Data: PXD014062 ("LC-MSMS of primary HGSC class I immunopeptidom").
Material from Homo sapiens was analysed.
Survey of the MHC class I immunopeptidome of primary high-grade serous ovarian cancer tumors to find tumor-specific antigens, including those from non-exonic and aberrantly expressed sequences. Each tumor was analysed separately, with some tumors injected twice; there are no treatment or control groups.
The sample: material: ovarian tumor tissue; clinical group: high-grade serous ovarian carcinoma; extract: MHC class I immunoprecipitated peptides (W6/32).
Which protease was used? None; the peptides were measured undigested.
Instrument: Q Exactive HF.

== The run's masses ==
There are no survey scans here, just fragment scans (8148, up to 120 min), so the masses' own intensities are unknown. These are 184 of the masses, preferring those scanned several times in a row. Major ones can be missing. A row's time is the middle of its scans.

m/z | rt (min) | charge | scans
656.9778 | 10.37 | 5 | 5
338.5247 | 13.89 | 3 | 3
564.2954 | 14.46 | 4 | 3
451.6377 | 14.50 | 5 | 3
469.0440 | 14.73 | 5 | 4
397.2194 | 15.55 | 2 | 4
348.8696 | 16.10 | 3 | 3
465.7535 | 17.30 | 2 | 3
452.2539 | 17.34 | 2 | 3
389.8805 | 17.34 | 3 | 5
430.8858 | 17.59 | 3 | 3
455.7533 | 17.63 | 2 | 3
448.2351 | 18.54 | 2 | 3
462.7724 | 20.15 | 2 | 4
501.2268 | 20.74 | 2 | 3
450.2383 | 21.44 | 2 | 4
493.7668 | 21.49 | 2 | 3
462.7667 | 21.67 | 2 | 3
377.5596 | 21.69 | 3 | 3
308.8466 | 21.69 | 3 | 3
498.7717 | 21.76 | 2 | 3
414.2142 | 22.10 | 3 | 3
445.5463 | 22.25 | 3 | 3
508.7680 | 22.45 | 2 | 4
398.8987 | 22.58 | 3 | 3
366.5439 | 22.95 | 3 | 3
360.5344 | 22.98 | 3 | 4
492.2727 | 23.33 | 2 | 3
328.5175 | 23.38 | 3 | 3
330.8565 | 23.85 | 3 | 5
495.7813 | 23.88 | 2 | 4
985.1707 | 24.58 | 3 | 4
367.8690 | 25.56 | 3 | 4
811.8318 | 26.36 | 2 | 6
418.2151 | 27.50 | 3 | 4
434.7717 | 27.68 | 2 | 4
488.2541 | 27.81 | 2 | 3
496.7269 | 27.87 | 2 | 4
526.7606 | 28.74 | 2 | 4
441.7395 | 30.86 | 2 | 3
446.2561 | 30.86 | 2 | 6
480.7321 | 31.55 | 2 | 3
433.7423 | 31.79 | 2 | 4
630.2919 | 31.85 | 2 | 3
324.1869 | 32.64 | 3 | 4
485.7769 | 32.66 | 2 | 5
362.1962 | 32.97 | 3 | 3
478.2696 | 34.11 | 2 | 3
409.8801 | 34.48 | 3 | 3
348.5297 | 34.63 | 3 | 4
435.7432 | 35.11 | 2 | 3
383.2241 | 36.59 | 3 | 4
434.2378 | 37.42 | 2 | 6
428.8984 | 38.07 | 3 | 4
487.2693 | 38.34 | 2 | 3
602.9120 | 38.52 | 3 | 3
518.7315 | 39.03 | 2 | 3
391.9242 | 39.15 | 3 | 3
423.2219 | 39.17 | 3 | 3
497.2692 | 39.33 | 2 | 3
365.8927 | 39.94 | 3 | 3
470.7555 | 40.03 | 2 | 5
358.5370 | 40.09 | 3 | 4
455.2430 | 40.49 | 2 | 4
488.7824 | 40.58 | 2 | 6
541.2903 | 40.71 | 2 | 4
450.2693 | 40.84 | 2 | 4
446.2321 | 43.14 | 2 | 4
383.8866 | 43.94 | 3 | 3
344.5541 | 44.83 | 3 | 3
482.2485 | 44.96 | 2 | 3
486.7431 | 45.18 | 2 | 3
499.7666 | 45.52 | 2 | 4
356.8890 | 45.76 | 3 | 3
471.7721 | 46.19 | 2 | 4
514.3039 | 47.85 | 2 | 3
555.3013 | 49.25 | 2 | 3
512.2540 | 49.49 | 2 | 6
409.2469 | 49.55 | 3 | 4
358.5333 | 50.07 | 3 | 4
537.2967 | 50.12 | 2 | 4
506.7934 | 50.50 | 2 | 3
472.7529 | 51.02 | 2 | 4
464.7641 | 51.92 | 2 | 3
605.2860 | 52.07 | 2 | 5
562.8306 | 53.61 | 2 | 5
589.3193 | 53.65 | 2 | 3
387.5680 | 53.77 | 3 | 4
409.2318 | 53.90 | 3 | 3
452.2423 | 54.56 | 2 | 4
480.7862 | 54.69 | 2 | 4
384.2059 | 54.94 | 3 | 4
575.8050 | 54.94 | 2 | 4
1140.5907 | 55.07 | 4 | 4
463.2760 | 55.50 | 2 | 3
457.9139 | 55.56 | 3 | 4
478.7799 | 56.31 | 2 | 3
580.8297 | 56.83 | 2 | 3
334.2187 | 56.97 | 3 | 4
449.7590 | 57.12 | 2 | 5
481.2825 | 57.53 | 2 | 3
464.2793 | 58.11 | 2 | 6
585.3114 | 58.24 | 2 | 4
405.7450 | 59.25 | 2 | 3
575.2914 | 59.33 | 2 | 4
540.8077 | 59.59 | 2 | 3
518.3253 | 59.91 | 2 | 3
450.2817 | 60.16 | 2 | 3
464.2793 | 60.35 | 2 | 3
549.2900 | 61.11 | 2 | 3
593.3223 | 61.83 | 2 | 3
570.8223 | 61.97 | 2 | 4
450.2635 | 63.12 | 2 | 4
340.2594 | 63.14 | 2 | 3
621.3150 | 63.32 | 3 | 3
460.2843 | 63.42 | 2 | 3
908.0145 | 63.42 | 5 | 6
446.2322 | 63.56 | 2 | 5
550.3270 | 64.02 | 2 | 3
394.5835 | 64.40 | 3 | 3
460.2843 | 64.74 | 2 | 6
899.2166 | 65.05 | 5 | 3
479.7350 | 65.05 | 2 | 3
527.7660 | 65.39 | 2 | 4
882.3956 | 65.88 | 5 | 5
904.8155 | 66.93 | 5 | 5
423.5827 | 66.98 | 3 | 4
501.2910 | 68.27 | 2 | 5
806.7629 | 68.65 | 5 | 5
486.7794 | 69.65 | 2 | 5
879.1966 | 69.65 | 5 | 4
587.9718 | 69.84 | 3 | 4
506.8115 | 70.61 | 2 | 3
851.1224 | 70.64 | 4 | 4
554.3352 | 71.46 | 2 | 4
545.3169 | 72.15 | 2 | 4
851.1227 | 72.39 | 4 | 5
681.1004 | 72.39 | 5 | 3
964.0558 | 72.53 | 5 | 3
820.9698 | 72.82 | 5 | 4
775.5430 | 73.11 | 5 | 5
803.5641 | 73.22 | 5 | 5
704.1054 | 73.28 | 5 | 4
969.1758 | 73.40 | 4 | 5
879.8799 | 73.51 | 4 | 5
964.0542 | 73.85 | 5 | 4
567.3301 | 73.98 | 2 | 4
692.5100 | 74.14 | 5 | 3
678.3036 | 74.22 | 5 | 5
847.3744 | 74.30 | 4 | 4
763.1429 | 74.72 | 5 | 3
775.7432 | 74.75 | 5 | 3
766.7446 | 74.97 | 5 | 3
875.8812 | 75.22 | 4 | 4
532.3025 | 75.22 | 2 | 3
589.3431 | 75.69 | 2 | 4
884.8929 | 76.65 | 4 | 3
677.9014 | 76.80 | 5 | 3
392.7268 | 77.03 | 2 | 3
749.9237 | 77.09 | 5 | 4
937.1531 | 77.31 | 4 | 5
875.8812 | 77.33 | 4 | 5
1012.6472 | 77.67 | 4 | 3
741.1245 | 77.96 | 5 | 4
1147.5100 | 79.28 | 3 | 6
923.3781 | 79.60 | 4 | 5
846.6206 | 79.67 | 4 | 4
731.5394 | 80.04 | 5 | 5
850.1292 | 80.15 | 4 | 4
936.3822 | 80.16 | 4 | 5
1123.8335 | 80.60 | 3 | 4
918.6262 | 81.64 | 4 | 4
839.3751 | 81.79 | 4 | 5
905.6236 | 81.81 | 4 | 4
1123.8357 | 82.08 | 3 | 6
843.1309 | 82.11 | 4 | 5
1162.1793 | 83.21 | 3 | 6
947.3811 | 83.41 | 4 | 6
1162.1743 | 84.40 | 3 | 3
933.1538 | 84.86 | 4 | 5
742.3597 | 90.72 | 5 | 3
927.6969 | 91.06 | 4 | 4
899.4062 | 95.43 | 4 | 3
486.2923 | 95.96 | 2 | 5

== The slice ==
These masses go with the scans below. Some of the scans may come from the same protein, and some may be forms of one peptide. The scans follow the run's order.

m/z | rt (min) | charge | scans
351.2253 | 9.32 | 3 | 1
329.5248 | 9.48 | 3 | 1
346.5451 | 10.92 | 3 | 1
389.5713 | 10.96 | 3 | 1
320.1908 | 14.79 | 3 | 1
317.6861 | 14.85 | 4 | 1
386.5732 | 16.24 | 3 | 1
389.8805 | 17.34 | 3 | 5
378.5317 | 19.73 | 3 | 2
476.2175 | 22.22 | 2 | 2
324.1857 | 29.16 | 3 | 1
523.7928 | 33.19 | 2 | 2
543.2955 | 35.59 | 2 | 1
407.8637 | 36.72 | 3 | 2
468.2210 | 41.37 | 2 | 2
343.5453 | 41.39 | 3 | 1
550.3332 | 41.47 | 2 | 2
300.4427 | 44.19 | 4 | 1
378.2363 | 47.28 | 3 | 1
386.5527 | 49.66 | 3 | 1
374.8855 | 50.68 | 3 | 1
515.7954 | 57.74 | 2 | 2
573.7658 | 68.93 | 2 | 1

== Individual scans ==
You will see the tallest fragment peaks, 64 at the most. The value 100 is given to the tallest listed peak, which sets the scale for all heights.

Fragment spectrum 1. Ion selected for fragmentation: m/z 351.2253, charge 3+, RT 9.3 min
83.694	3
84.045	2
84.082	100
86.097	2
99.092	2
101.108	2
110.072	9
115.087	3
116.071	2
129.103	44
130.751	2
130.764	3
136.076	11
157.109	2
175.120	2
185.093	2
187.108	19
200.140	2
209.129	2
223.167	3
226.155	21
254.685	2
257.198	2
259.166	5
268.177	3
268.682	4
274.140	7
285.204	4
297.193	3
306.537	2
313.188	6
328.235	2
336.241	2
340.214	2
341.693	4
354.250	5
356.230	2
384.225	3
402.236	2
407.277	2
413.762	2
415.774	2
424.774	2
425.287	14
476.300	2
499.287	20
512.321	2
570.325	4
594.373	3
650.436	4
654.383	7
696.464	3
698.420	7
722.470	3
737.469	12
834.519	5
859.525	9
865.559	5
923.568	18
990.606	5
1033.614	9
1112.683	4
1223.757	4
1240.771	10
Fragment annotation: 84.082 = immonium K-NH3; 101.108 = a1; 187.108 = y2; 209.129 = b2-NH3; 226.155 = b2; 268.682 = b5-NH3++; 274.140 = y3; 297.193 = int. KAP; 313.188 = int. PKS; 328.235 = int. KKA; 336.241 = b3-H2O; 354.250 = b3; 384.225 = y4-H2O; 402.236 = y4; 413.762 = y8++; 424.774 = b8-NH3++; 425.287 = int. PKKA; 499.287 = y5; 570.325 = y6; 650.436 = b6; 698.420 = y7; 865.559 = b8; 923.568 = y9
Call: KPKKAPKSPA
Reliability: almost certain
Other contenders: none
Source protein: Histone H1.4 (H1-4, P10412)

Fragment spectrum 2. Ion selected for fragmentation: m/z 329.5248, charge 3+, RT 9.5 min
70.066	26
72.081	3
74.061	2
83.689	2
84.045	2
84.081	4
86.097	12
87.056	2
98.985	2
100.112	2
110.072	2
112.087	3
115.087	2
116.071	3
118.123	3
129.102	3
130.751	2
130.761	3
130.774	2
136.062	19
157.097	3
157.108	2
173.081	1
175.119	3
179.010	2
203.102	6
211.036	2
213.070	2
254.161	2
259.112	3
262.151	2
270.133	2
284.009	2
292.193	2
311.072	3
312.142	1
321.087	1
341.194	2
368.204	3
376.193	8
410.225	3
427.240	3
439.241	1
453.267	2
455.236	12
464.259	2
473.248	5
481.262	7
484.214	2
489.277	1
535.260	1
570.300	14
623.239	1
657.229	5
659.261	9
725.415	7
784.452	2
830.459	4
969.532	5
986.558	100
Fragment annotation: 86.097 = immonium L/I; 87.056 = immonium N; 112.087 = immonium R-NH3; 157.108 = b2++; 175.119 = y1; 262.151 = y2; 376.193 = y3; 410.225 = b4-NH3; 481.262 = b5-NH3; 489.277 = y4; 725.415 = b7; 830.459 = y8; 986.558 = precursor
Call: RRGGAINSR
Reliability: highly likely
Other contenders: none
Source protein: E3 ubiquitin-protein ligase RNF4 (RNF4, P78317)

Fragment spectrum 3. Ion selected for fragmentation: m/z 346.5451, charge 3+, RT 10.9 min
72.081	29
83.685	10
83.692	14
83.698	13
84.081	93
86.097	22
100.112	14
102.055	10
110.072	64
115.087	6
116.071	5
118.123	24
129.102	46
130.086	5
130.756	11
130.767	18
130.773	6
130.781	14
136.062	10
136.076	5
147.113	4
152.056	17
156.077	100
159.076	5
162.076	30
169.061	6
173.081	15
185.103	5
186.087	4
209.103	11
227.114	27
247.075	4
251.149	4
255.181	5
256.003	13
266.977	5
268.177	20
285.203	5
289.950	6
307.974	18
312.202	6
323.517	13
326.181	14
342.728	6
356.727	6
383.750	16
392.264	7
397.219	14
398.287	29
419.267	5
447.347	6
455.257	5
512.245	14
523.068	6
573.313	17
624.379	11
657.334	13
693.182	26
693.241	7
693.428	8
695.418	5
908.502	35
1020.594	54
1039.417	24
Fragment annotation: 72.081 = immonium V; 84.081 = immonium K-NH3; 86.097 = immonium L/I; 110.072 = immonium H; 156.077 = y1; 209.103 = y2-H2O; 227.114 = y2; 255.181 = b4-NH3++; 268.177 = b2-NH3; 285.203 = b2; 312.202 = b5-H2O++; 326.181 = y3; 356.727 = b6++; 397.219 = y4; 398.287 = b3; 512.245 = y5; 624.379 = b5-NH3; 695.418 = b6-NH3
Call: KRLKDAVAH
Reliability: almost certain
Other contenders: none
Source protein: E3 SUMO-protein ligase RanBP2 (RANBP2, P49792) (or a close relative)

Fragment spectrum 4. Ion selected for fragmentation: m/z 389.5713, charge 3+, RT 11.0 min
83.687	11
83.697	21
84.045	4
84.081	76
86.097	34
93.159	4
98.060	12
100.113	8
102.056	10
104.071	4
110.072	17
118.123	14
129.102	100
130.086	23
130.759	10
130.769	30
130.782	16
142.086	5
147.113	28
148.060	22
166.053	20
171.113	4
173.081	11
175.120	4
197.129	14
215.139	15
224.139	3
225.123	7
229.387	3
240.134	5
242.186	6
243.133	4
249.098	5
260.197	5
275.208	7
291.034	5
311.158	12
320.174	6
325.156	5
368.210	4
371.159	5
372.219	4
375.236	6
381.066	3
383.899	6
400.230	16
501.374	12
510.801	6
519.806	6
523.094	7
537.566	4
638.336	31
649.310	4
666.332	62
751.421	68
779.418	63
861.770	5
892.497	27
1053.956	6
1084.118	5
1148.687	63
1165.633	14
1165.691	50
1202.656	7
Fragment annotation: 84.045 = immonium E-H2O; 84.081 = immonium K-NH3; 86.097 = immonium L/I; 102.056 = immonium E; 110.072 = immonium H; 129.102 = y1-H2O; 130.086 = y1-NH3; 147.113 = y1; 275.208 = y2; 325.156 = b5-NH3++; 375.236 = y6-H2O++; 383.899 = precursor-NH3+++; 400.230 = b3; 501.374 = y4; 510.801 = b8++; 519.806 = y8++; 638.336 = a5; 649.310 = b5-NH3; 666.332 = b5; 751.421 = a6; 779.418 = b6; 892.497 = b7
Call: KRDEHLLKK
Reliability: almost certain
Other contenders: none
Source protein: Importin subunit alpha-4 (KPNA3, O00505)

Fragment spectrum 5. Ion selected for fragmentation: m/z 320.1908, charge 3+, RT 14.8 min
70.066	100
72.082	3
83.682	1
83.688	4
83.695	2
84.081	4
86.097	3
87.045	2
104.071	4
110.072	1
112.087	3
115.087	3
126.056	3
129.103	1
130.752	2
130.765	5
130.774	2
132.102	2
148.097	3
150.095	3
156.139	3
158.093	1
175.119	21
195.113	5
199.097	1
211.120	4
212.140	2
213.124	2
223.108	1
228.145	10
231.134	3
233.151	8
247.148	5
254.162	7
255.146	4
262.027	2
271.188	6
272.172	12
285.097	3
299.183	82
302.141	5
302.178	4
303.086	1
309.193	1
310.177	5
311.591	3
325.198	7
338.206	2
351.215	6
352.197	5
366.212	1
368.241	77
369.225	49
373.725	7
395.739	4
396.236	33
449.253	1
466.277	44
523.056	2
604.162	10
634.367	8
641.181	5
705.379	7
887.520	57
Fragment annotation: 70.066 = immonium P; 112.087 = immonium R-NH3; 150.095 = b3++; 195.113 = int. PP; 211.120 = b2-NH3; 228.145 = b2; 247.148 = b5++; 254.162 = y2-H2O; 255.146 = y2-NH3; 271.188 = a3; 272.172 = y2; 299.183 = b3; 325.198 = int. RAP; 351.215 = y3-H2O; 352.197 = y3-NH3; 366.212 = y7++; 368.241 = a4; 369.225 = y3; 396.236 = b4; 449.253 = y4-NH3; 466.277 = y4; 887.520 = y8
Call: ARAPPPPRP
Reliability: almost certain
Other contenders: none
Source protein: Proline-rich protein 14 (PRR14, Q9BWN1)

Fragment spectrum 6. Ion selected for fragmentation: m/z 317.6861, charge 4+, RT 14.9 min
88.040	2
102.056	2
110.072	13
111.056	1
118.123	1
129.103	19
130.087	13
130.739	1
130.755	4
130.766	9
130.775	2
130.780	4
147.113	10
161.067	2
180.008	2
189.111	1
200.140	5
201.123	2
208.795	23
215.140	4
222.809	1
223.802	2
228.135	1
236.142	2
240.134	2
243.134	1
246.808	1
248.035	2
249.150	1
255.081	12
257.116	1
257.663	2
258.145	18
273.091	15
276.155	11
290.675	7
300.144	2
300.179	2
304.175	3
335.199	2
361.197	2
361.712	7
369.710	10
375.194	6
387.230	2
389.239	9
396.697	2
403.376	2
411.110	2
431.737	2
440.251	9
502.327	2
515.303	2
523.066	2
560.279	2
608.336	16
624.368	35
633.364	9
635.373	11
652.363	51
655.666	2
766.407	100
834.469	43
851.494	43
Fragment annotation: 102.056 = immonium E; 110.072 = immonium H; 129.103 = y1-H2O; 130.087 = y1-NH3; 147.113 = y1; 200.140 = int. NI-CO; 215.140 = int. IE-CO; 228.135 = int. NI; 243.134 = int. IE; 249.150 = b4-H2O++; 258.145 = y2-H2O; 276.155 = y2; 375.194 = b6-NH3++; 389.239 = y3; 431.737 = b7-NH3++; 440.251 = b7++; 502.327 = y4; 515.303 = b4; 624.368 = a5; 652.363 = b5; 766.407 = b6
Call: RRTTHNIIEK
Reliability: almost certain
Other contenders: none
Source protein: Sterol regulatory element-binding protein 2 (SREBF2, Q12772)

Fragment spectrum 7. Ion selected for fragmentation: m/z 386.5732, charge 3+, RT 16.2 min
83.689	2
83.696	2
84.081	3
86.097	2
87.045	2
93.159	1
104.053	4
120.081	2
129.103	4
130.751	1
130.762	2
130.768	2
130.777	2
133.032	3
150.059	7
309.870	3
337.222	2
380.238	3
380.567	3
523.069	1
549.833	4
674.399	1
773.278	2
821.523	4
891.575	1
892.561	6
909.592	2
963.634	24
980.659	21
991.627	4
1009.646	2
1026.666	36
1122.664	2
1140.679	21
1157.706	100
Fragment annotation: 84.081 = immonium K-NH3; 86.097 = immonium L/I; 104.053 = immonium M; 150.059 = y1; 380.567 = precursor-H2O+++; 821.523 = b6-NH3; 891.575 = b7-H2O; 892.561 = b7-NH3; 909.592 = b7; 991.627 = b8-NH3; 1157.706 = precursor
Call: RRQLRKAVM
Reliability: highly likely
Other contenders: none
Source protein: Catenin alpha-1 (CTNNA1, P35221) (or a close relative)

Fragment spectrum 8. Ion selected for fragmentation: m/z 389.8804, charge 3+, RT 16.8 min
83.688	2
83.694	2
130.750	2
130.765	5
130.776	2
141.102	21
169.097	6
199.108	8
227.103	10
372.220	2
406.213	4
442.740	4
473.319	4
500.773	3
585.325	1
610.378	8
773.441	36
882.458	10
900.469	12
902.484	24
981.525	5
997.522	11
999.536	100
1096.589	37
Fragment annotation: 141.102 = a2; 169.097 = b2; 199.108 = int. PE-CO; 227.103 = int. PE; 442.740 = y7-H2O++; 473.319 = y4; 585.325 = int. YHRK; 610.378 = y5; 773.441 = y6; 902.484 = y7; 981.525 = y8-H2O; 999.536 = y8; 1096.589 = y9
Call: APPEYHRKAV
Reliability: almost certain
Other contenders: none
Source protein: Mortality factor 4-like protein 1 (MORF4L1, Q9UBU8)

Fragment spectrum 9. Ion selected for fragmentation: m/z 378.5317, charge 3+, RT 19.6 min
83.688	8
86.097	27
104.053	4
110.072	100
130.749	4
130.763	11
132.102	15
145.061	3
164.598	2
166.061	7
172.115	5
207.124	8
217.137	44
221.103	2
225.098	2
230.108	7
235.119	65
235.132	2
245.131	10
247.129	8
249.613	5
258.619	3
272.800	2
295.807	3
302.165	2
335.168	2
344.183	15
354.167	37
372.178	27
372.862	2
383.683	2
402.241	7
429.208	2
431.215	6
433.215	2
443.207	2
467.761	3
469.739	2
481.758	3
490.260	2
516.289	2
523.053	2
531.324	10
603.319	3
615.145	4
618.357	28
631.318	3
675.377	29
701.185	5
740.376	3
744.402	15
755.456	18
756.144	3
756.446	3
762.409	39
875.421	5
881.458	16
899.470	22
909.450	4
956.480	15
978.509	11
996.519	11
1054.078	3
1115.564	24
Fragment annotation: 86.097 = immonium L/I; 110.072 = immonium H; 132.102 = y1; 145.061 = int. SG; 207.124 = a2; 221.103 = b4-H2O++; 225.098 = int. HS; 230.108 = b4++; 235.119 = b2; 249.613 = b5-H2O++; 258.619 = b5++; 344.183 = a3; 354.167 = b3-H2O; 372.178 = b3; 443.207 = b9-H2O++; 531.324 = y5; 618.357 = y6; 675.377 = y7; 744.402 = y8-H2O; 762.409 = y8; 881.458 = y9-H2O; 899.470 = y9; 978.509 = y10-H2O; 996.519 = y10
Call: HPHSGSGRSVL
Reliability: almost certain
Other contenders: none
Source protein: Sterol regulatory element-binding protein 2 (SREBF2, Q12772)

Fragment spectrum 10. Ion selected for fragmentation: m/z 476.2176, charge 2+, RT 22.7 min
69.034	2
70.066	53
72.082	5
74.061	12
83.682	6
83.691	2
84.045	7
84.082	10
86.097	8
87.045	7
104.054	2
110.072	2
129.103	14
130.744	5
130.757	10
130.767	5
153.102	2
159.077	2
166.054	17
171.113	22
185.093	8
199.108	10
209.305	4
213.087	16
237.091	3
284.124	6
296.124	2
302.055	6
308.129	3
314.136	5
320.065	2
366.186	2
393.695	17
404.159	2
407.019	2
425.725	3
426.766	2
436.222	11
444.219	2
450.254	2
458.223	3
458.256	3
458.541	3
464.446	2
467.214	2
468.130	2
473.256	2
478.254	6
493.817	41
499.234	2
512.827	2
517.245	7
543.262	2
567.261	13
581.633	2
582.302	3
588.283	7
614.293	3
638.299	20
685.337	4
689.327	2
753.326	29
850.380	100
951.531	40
Fragment annotation: 70.066 = immonium P; 74.061 = a1; 84.082 = immonium K-NH3; 104.054 = immonium M; 166.054 = y1; 171.113 = a2; 185.093 = int. PD-CO; 199.108 = b2; 213.087 = int. PD; 237.091 = y2; 284.124 = int. PDA; 296.124 = b3-H2O; 308.129 = y3; 314.136 = b3; 393.695 = b8++; 436.222 = y4; 444.219 = precursor-CH4SO++; 467.214 = precursor-H2O++; 543.262 = int. PDAMK; 567.261 = y5; 614.293 = int. PDAMKA; 638.299 = y6; 689.327 = y7-CH4SO; 753.326 = y7; 850.380 = y8
Call: TPDAMKAAM(ox)
Reliability: almost certain
Other contenders: none
Source protein: Ferritin light chain (FTL, P02792)

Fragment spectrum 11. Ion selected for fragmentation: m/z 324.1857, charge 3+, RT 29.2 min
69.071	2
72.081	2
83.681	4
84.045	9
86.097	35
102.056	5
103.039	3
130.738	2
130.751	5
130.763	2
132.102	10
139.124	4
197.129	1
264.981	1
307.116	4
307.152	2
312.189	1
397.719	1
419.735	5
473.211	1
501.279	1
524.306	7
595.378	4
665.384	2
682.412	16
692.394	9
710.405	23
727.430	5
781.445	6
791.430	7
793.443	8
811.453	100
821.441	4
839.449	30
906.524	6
Fragment annotation: 72.081 = immonium V; 84.045 = immonium E-H2O; 86.097 = immonium L/I; 102.056 = immonium E; 132.102 = y1; 312.189 = b6++; 524.306 = b5; 682.412 = a7; 692.394 = b7-H2O; 710.405 = b7; 811.453 = a8; 821.441 = b8-H2O; 839.449 = b8
Call: GPRGRVSEL
Reliability: almost certain
Other contenders: none
Source protein: Apoptosis-enhancing nuclease (AEN, Q8WTP8)

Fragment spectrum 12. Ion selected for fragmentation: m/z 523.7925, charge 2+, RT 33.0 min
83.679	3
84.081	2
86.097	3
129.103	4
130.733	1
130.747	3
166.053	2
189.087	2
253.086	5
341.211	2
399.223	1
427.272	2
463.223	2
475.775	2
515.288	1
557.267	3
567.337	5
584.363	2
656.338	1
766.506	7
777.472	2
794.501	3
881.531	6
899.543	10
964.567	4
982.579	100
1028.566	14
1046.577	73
Fragment annotation: 86.097 = immonium L/I; 166.053 = y1; 189.087 = y2-CH4SO; 253.086 = y2; 341.211 = b6++; 399.223 = y4-CH4SO; 463.223 = y4; 567.337 = b5-NH3; 584.363 = b5; 766.506 = a7; 777.472 = b7-NH3; 794.501 = b7; 881.531 = b8; 1046.577 = precursor
Call: RRTGIPISM(ox)
Reliability: highly likely
Other contenders: none
Source protein: F-box only protein 21 (FBXO21, O94952)

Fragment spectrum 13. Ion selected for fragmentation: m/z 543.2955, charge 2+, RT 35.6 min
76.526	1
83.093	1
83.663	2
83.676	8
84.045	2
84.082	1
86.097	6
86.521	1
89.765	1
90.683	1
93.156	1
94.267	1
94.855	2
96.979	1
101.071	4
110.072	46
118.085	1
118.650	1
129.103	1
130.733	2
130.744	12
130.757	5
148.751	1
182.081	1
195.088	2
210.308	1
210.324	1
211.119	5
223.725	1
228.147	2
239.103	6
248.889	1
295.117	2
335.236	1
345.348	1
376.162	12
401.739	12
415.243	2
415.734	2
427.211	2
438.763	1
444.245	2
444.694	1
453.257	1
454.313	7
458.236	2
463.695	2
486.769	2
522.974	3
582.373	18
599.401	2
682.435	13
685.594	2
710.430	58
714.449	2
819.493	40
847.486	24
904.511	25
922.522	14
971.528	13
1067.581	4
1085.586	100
Fragment annotation: 84.045 = immonium Q-NH3; 86.097 = immonium L/I; 101.071 = immonium Q; 110.072 = immonium H; 182.081 = y1; 195.088 = int. HG; 211.119 = b2-NH3; 228.147 = b2; 239.103 = y2; 376.162 = y3; 415.243 = b7-H2O++; 415.734 = b7-NH3++; 444.245 = b8-NH3++; 454.313 = b4; 582.373 = b5; 682.435 = a6; 710.430 = b6; 819.493 = a7; 847.486 = b7; 904.511 = b8; 1085.586 = precursor
Call: ARILQQHGY
Reliability: almost certain
Other contenders: none
Source protein: Arylsulfatase D (ARSD, P51689)

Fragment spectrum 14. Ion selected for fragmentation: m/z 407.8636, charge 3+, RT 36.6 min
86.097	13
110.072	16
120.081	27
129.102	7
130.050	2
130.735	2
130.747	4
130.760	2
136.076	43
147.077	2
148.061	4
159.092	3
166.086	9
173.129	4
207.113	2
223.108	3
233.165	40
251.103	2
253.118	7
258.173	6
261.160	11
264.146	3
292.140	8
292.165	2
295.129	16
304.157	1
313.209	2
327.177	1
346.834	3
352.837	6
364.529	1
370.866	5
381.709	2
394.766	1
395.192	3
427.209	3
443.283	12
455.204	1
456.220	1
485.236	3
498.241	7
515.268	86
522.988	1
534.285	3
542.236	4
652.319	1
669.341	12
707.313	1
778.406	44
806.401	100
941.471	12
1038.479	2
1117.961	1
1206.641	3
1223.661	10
Fragment annotation: 110.072 = immonium H; 120.081 = immonium F; 136.076 = immonium Y; 166.086 = y1; 223.108 = int. YS-CO; 251.103 = int. YS; 253.118 = y2; 292.140 = int. PGH; 313.209 = b2; 395.192 = b7-NH3++; 455.204 = int. PGHY; 456.220 = int. RSDP; 485.236 = b8++; 498.241 = b4-NH3; 515.268 = b4; 542.236 = int. PGHYS; 652.319 = b6-NH3; 669.341 = b6; 707.313 = y6; 778.406 = a7; 806.401 = b7; 1038.479 = b9-H2O
Call: RRSDPGHYSF
Reliability: almost certain
Other contenders: none
Source protein: Proteasome subunit beta type-8 (PSMB8, P28062)

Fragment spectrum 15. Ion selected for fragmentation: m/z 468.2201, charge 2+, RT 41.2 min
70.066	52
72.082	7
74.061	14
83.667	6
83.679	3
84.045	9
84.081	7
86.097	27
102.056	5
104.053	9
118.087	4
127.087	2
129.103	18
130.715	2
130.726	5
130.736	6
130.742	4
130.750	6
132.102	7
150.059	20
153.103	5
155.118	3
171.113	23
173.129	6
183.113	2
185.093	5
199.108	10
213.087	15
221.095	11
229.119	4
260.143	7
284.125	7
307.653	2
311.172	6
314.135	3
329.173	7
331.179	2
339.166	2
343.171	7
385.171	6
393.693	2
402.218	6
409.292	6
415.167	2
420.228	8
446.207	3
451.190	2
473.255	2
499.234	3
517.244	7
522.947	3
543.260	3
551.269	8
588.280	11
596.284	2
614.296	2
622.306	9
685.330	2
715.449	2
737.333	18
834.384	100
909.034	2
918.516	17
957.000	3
Against scan 10, this peptide measures about 16.00 Da lighter. Recurring here: that scan's b2, b3 and b8++. Moved by the same mass: that scan's y1 to 150.059, y2 to 221.095, y4 to 420.228, y5 to 551.269, y6 to 622.306.
Fragment annotation: 70.066 = immonium P; 74.061 = a1; 84.081 = immonium K-NH3; 104.053 = immonium M; 150.059 = y1; 171.113 = a2; 185.093 = int. PD-CO; 199.108 = b2; 213.087 = int. PD; 221.095 = y2; 260.143 = int. MK; 284.125 = int. PDA; 314.135 = b3; 331.179 = int. AMK; 385.171 = b4; 393.693 = b8++; 402.218 = y4-H2O; 415.167 = int. PDAM; 420.228 = y4; 446.207 = int. DAMK; 543.260 = int. PDAMK; 551.269 = y5; 614.296 = int. PDAMKA; 622.306 = y6; 737.333 = y7; 834.384 = y8
Call: TPDAMKAAM
Reliability: almost certain
Other contenders: none
Source protein: Ferritin light chain (FTL, P02792)

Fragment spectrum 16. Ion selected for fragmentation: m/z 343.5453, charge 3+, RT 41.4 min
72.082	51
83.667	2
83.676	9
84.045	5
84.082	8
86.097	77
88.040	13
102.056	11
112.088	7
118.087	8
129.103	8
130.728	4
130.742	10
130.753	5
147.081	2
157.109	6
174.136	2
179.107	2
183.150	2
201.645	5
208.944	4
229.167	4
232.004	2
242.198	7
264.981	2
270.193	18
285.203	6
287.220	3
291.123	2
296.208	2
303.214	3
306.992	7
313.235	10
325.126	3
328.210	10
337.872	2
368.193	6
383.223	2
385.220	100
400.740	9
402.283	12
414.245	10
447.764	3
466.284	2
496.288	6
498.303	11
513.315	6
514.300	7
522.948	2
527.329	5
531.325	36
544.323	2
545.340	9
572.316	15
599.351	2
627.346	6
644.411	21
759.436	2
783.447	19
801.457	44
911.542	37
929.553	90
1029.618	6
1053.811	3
Fragment annotation: 72.082 = immonium V; 84.045 = immonium E-H2O; 84.082 = immonium K-NH3; 86.097 = immonium L/I; 88.040 = immonium D; 102.056 = immonium E; 112.088 = immonium R-NH3; 118.087 = y1; 201.645 = y3++; 242.198 = a2; 270.193 = b2; 285.203 = int. RK; 337.872 = precursor-NH3+++; 368.193 = b3-NH3; 383.223 = b6-H2O++; 385.220 = b3; 402.283 = y3; 414.245 = int. ERK; 447.764 = b7-NH3++; 498.303 = b4; 513.315 = y4-H2O; 514.300 = y4-NH3; 527.329 = int. LERK; 531.325 = y4; 599.351 = a5; 627.346 = b5; 644.411 = y5; 759.436 = y6; 783.447 = b6; 911.542 = b7
Call: RLDLERKV
Reliability: highly likely
Other contenders: none
Source protein: Vimentin (VIM, P08670)

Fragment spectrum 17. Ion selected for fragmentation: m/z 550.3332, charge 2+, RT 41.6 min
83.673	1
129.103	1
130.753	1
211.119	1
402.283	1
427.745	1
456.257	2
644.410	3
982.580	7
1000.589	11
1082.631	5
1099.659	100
Relative to scan 16, this peptide measures about 71.04 Da heavier. Recurring here: that scan's y3 and y5. Shifted by that mass: scan 16's b3 to 456.257 (b4 here), b7 to 982.580 (b8 here).
Fragment annotation: 211.119 = b2-NH3; 402.283 = y3; 427.745 = b7++; 456.257 = b4; 644.410 = y5; 982.580 = b8; 1099.659 = precursor
Call: ARLDLERKV
Reliability: highly likely
Other contenders: none
Source protein: Vimentin (VIM, P08670)

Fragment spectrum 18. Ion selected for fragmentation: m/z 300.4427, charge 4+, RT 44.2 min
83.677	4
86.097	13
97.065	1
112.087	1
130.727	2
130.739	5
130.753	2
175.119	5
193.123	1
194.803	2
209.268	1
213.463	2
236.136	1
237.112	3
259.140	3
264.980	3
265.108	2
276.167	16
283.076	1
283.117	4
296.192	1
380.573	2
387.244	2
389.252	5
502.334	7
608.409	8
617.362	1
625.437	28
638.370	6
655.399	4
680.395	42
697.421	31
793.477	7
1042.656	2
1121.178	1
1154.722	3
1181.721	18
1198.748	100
Fragment annotation: 86.097 = immonium L/I; 112.087 = immonium R-NH3; 175.119 = y1; 194.803 = b4+++; 259.140 = y2-NH3; 276.167 = y2; 296.192 = y7+++; 389.252 = y3; 502.334 = y4; 617.362 = y5; 680.395 = b5-NH3; 697.421 = b5; 793.477 = b6-NH3; 1042.656 = y8; 1198.748 = precursor
Call: RRLRDLLTR
Reliability: almost certain
Other contenders: none
Source protein: Delta(3,5)-Delta(2,4)-dienoyl-CoA isomerase, mitochondrial (ECH1, Q13011)

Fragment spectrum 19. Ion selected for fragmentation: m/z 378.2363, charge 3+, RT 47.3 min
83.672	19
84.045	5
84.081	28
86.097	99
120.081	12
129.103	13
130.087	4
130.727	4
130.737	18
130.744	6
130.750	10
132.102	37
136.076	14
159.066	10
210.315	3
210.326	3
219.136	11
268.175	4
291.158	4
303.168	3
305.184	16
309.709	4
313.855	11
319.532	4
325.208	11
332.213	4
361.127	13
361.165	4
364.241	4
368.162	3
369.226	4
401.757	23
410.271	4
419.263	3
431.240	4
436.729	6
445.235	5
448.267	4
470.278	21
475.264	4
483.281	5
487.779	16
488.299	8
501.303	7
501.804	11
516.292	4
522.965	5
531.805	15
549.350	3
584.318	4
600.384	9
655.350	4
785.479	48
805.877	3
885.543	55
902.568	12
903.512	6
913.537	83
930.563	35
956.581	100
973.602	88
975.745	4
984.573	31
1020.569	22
Fragment annotation: 84.045 = immonium Q-NH3; 84.081 = immonium K-NH3; 86.097 = immonium L/I; 120.081 = immonium F; 132.102 = y1; 268.175 = b2-NH3; 369.226 = b3-NH3; 401.757 = b6++; 470.278 = y4-NH3; 501.303 = b8++; 516.292 = b4-NH3; 600.384 = y5; 785.479 = b6-NH3; 902.568 = a7; 913.537 = b7-NH3; 930.563 = b7; 984.573 = b8-NH3
Call: KRTFLRQAL
Reliability: almost certain
Other contenders: none
Source protein: 26S proteasome non-ATPase regulatory subunit 11 (PSMD11, O00231)

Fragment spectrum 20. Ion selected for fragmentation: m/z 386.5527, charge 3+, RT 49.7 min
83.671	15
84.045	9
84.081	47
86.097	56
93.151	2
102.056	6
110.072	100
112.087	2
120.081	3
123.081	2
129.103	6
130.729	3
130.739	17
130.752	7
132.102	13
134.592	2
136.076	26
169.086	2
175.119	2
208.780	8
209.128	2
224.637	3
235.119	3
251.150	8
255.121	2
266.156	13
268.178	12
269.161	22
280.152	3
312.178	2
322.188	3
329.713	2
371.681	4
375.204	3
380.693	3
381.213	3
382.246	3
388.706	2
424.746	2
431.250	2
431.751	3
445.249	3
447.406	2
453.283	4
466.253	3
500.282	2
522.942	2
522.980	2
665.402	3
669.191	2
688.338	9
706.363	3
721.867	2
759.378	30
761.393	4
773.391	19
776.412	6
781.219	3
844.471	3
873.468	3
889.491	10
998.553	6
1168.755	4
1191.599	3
Fragment annotation: 84.045 = immonium E-H2O; 84.081 = immonium K-NH3; 86.097 = immonium L/I; 102.056 = immonium E; 110.072 = immonium H; 112.087 = immonium R-NH3; 132.102 = y1; 134.592 = b2-NH3++; 136.076 = immonium Y; 224.637 = b3++; 251.150 = y2-H2O; 268.178 = b2-NH3; 269.161 = y2; 280.152 = b4-NH3++; 322.188 = int. ALH; 382.246 = y3; 388.706 = b6++; 445.249 = b7++; 453.283 = y4; 688.338 = b5-NH3; 759.378 = b6-NH3; 776.412 = b6; 889.491 = b7
Call: KRYQEALHL
Reliability: highly likely
Other contenders: none
Source protein: 26S proteasome non-ATPase regulatory subunit 11 (PSMD11, O00231)

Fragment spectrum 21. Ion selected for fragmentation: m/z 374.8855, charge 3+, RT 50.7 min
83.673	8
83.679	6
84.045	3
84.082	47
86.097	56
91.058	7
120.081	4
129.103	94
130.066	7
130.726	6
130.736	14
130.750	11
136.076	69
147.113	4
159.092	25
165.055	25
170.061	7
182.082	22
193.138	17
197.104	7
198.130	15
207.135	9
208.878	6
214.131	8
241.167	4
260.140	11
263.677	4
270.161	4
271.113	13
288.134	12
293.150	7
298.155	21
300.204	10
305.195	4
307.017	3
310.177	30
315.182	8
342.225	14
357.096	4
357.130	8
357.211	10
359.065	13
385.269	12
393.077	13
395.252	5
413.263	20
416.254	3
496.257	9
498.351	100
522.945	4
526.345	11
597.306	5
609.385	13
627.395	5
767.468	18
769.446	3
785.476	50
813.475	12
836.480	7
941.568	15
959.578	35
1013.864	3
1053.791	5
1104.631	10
Fragment annotation: 84.082 = immonium K-NH3; 86.097 = immonium L/I; 136.076 = immonium Y; 159.092 = immonium W; 182.082 = y1; 197.104 = b2-NH3; 198.130 = b4-H2O++; 207.135 = b4++; 214.131 = b2; 263.677 = b5++; 293.150 = y2-NH3; 305.195 = b6-H2O++; 310.177 = y2; 342.225 = b3; 385.269 = a4; 395.252 = b4-H2O; 413.263 = b4; 496.257 = y3; 498.351 = a5; 526.345 = b5; 597.306 = y4; 609.385 = b6-H2O; 627.395 = b6; 785.476 = a7; 813.475 = b7; 941.568 = b8
Call: GRKALTWKY
Reliability: almost certain
Other contenders: none
Source protein: F-box only protein 21 (FBXO21, O94952)

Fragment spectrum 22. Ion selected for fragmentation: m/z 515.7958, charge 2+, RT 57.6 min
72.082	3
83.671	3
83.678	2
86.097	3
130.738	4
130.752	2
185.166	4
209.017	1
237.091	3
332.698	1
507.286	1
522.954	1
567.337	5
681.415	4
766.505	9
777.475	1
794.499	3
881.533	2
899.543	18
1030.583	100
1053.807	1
Against scan 12, the neutral mass is about 15.99 Da lighter. Recurring here: scan 12's b7 and b8. Shifted by that mass: that scan's y2 to 237.091.
Fragment annotation: 86.097 = immonium L/I; 237.091 = y2; 332.698 = b6-NH3++; 507.286 = precursor-NH3++; 567.337 = b5-NH3; 681.415 = b6; 766.505 = a7; 777.475 = b7-NH3; 794.499 = b7; 881.533 = b8; 1030.583 = precursor
Call: RRTGIPISM
Reliability: highly likely
Other contenders: none
Source protein: F-box only protein 21 (FBXO21, O94952)

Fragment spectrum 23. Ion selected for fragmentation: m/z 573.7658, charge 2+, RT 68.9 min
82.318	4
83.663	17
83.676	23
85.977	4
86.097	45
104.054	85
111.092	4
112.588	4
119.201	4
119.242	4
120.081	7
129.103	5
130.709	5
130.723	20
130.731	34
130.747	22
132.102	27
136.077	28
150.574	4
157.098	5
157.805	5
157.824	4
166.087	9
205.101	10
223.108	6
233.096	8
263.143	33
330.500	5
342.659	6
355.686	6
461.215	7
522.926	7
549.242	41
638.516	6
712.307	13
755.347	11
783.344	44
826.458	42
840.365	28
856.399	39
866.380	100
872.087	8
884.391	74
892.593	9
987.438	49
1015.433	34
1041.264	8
Fragment annotation: 86.097 = immonium L/I; 104.054 = immonium M; 132.102 = y1; 136.077 = immonium Y; 205.101 = int. TM-CO; 233.096 = int. TM; 263.143 = y2; 549.242 = b4; 712.307 = b5; 755.347 = a6; 783.344 = b6; 856.399 = a7; 866.380 = b7-H2O; 884.391 = b7; 987.438 = a8; 1015.433 = b8
Call: YRNDYATML
Reliability: almost certain
Other contenders: none
Source protein: Collagen alpha-2(VI) chain (COL6A2, P12110)

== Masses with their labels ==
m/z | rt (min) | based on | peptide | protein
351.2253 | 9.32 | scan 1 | KPKKAPKSPA | H1-4
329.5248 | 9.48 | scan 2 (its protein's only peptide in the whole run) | RRGGAINSR | RNF4 (rests on one peptide)
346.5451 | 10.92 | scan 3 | KRLKDAVAH | RANBP2 (or a close relative)
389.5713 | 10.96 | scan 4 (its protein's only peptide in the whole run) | KRDEHLLKK | KPNA3 (rests on one peptide)
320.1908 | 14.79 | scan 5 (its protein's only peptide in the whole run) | ARAPPPPRP | PRR14 (rests on one peptide)
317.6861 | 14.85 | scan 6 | RRTTHNIIEK | SREBF2
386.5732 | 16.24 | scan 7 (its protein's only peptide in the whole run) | RRQLRKAVM | CTNNA1 (or a close relative) (rests on one peptide)
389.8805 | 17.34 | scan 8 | APPEYHRKAV | MORF4L1
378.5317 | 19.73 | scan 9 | HPHSGSGRSVL | SREBF2
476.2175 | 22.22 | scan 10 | TPDAMKAAM(ox) | FTL
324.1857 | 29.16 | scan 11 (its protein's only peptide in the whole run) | GPRGRVSEL | AEN (rests on one peptide)
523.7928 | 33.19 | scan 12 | RRTGIPISM(ox) | FBXO21
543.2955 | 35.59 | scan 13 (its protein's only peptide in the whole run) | ARILQQHGY | ARSD (rests on one peptide)
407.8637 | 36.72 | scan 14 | RRSDPGHYSF | PSMB8
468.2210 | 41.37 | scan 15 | TPDAMKAAM | FTL
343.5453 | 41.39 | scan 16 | RLDLERKV | VIM
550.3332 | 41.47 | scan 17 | ARLDLERKV | VIM
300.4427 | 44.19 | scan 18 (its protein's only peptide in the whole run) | RRLRDLLTR | ECH1 (rests on one peptide)
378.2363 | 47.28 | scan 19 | KRTFLRQAL | PSMD11
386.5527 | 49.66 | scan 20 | KRYQEALHL | PSMD11
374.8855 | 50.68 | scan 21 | GRKALTWKY | FBXO21
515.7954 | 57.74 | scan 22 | RRTGIPISM | FBXO21
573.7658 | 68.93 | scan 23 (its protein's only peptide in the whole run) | YRNDYATML | COL6A2 (rests on one peptide)

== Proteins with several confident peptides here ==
- Scans 6 and 9: 2 peptides of Sterol regulatory element-binding protein 2 (SREBF2, Q12772). These scans cover residues 331-340 and 512-522 of its 1141 residues.
- Scans 12, 21 and 22: 2 peptides of F-box only protein 21 (FBXO21, O94952). These scans cover residues 156-164 and 296-304 of its 628 residues.
- Scans 16 and 17: 2 peptides of Vimentin (VIM, P08670). These scans cover residues 216-224 of its 466 residues.
- Scans 19 and 20: 2 peptides of 26S proteasome non-ATPase regulatory subunit 11 (PSMD11, O00231). These scans cover residues 121-129 and 141-149 of its 422 residues.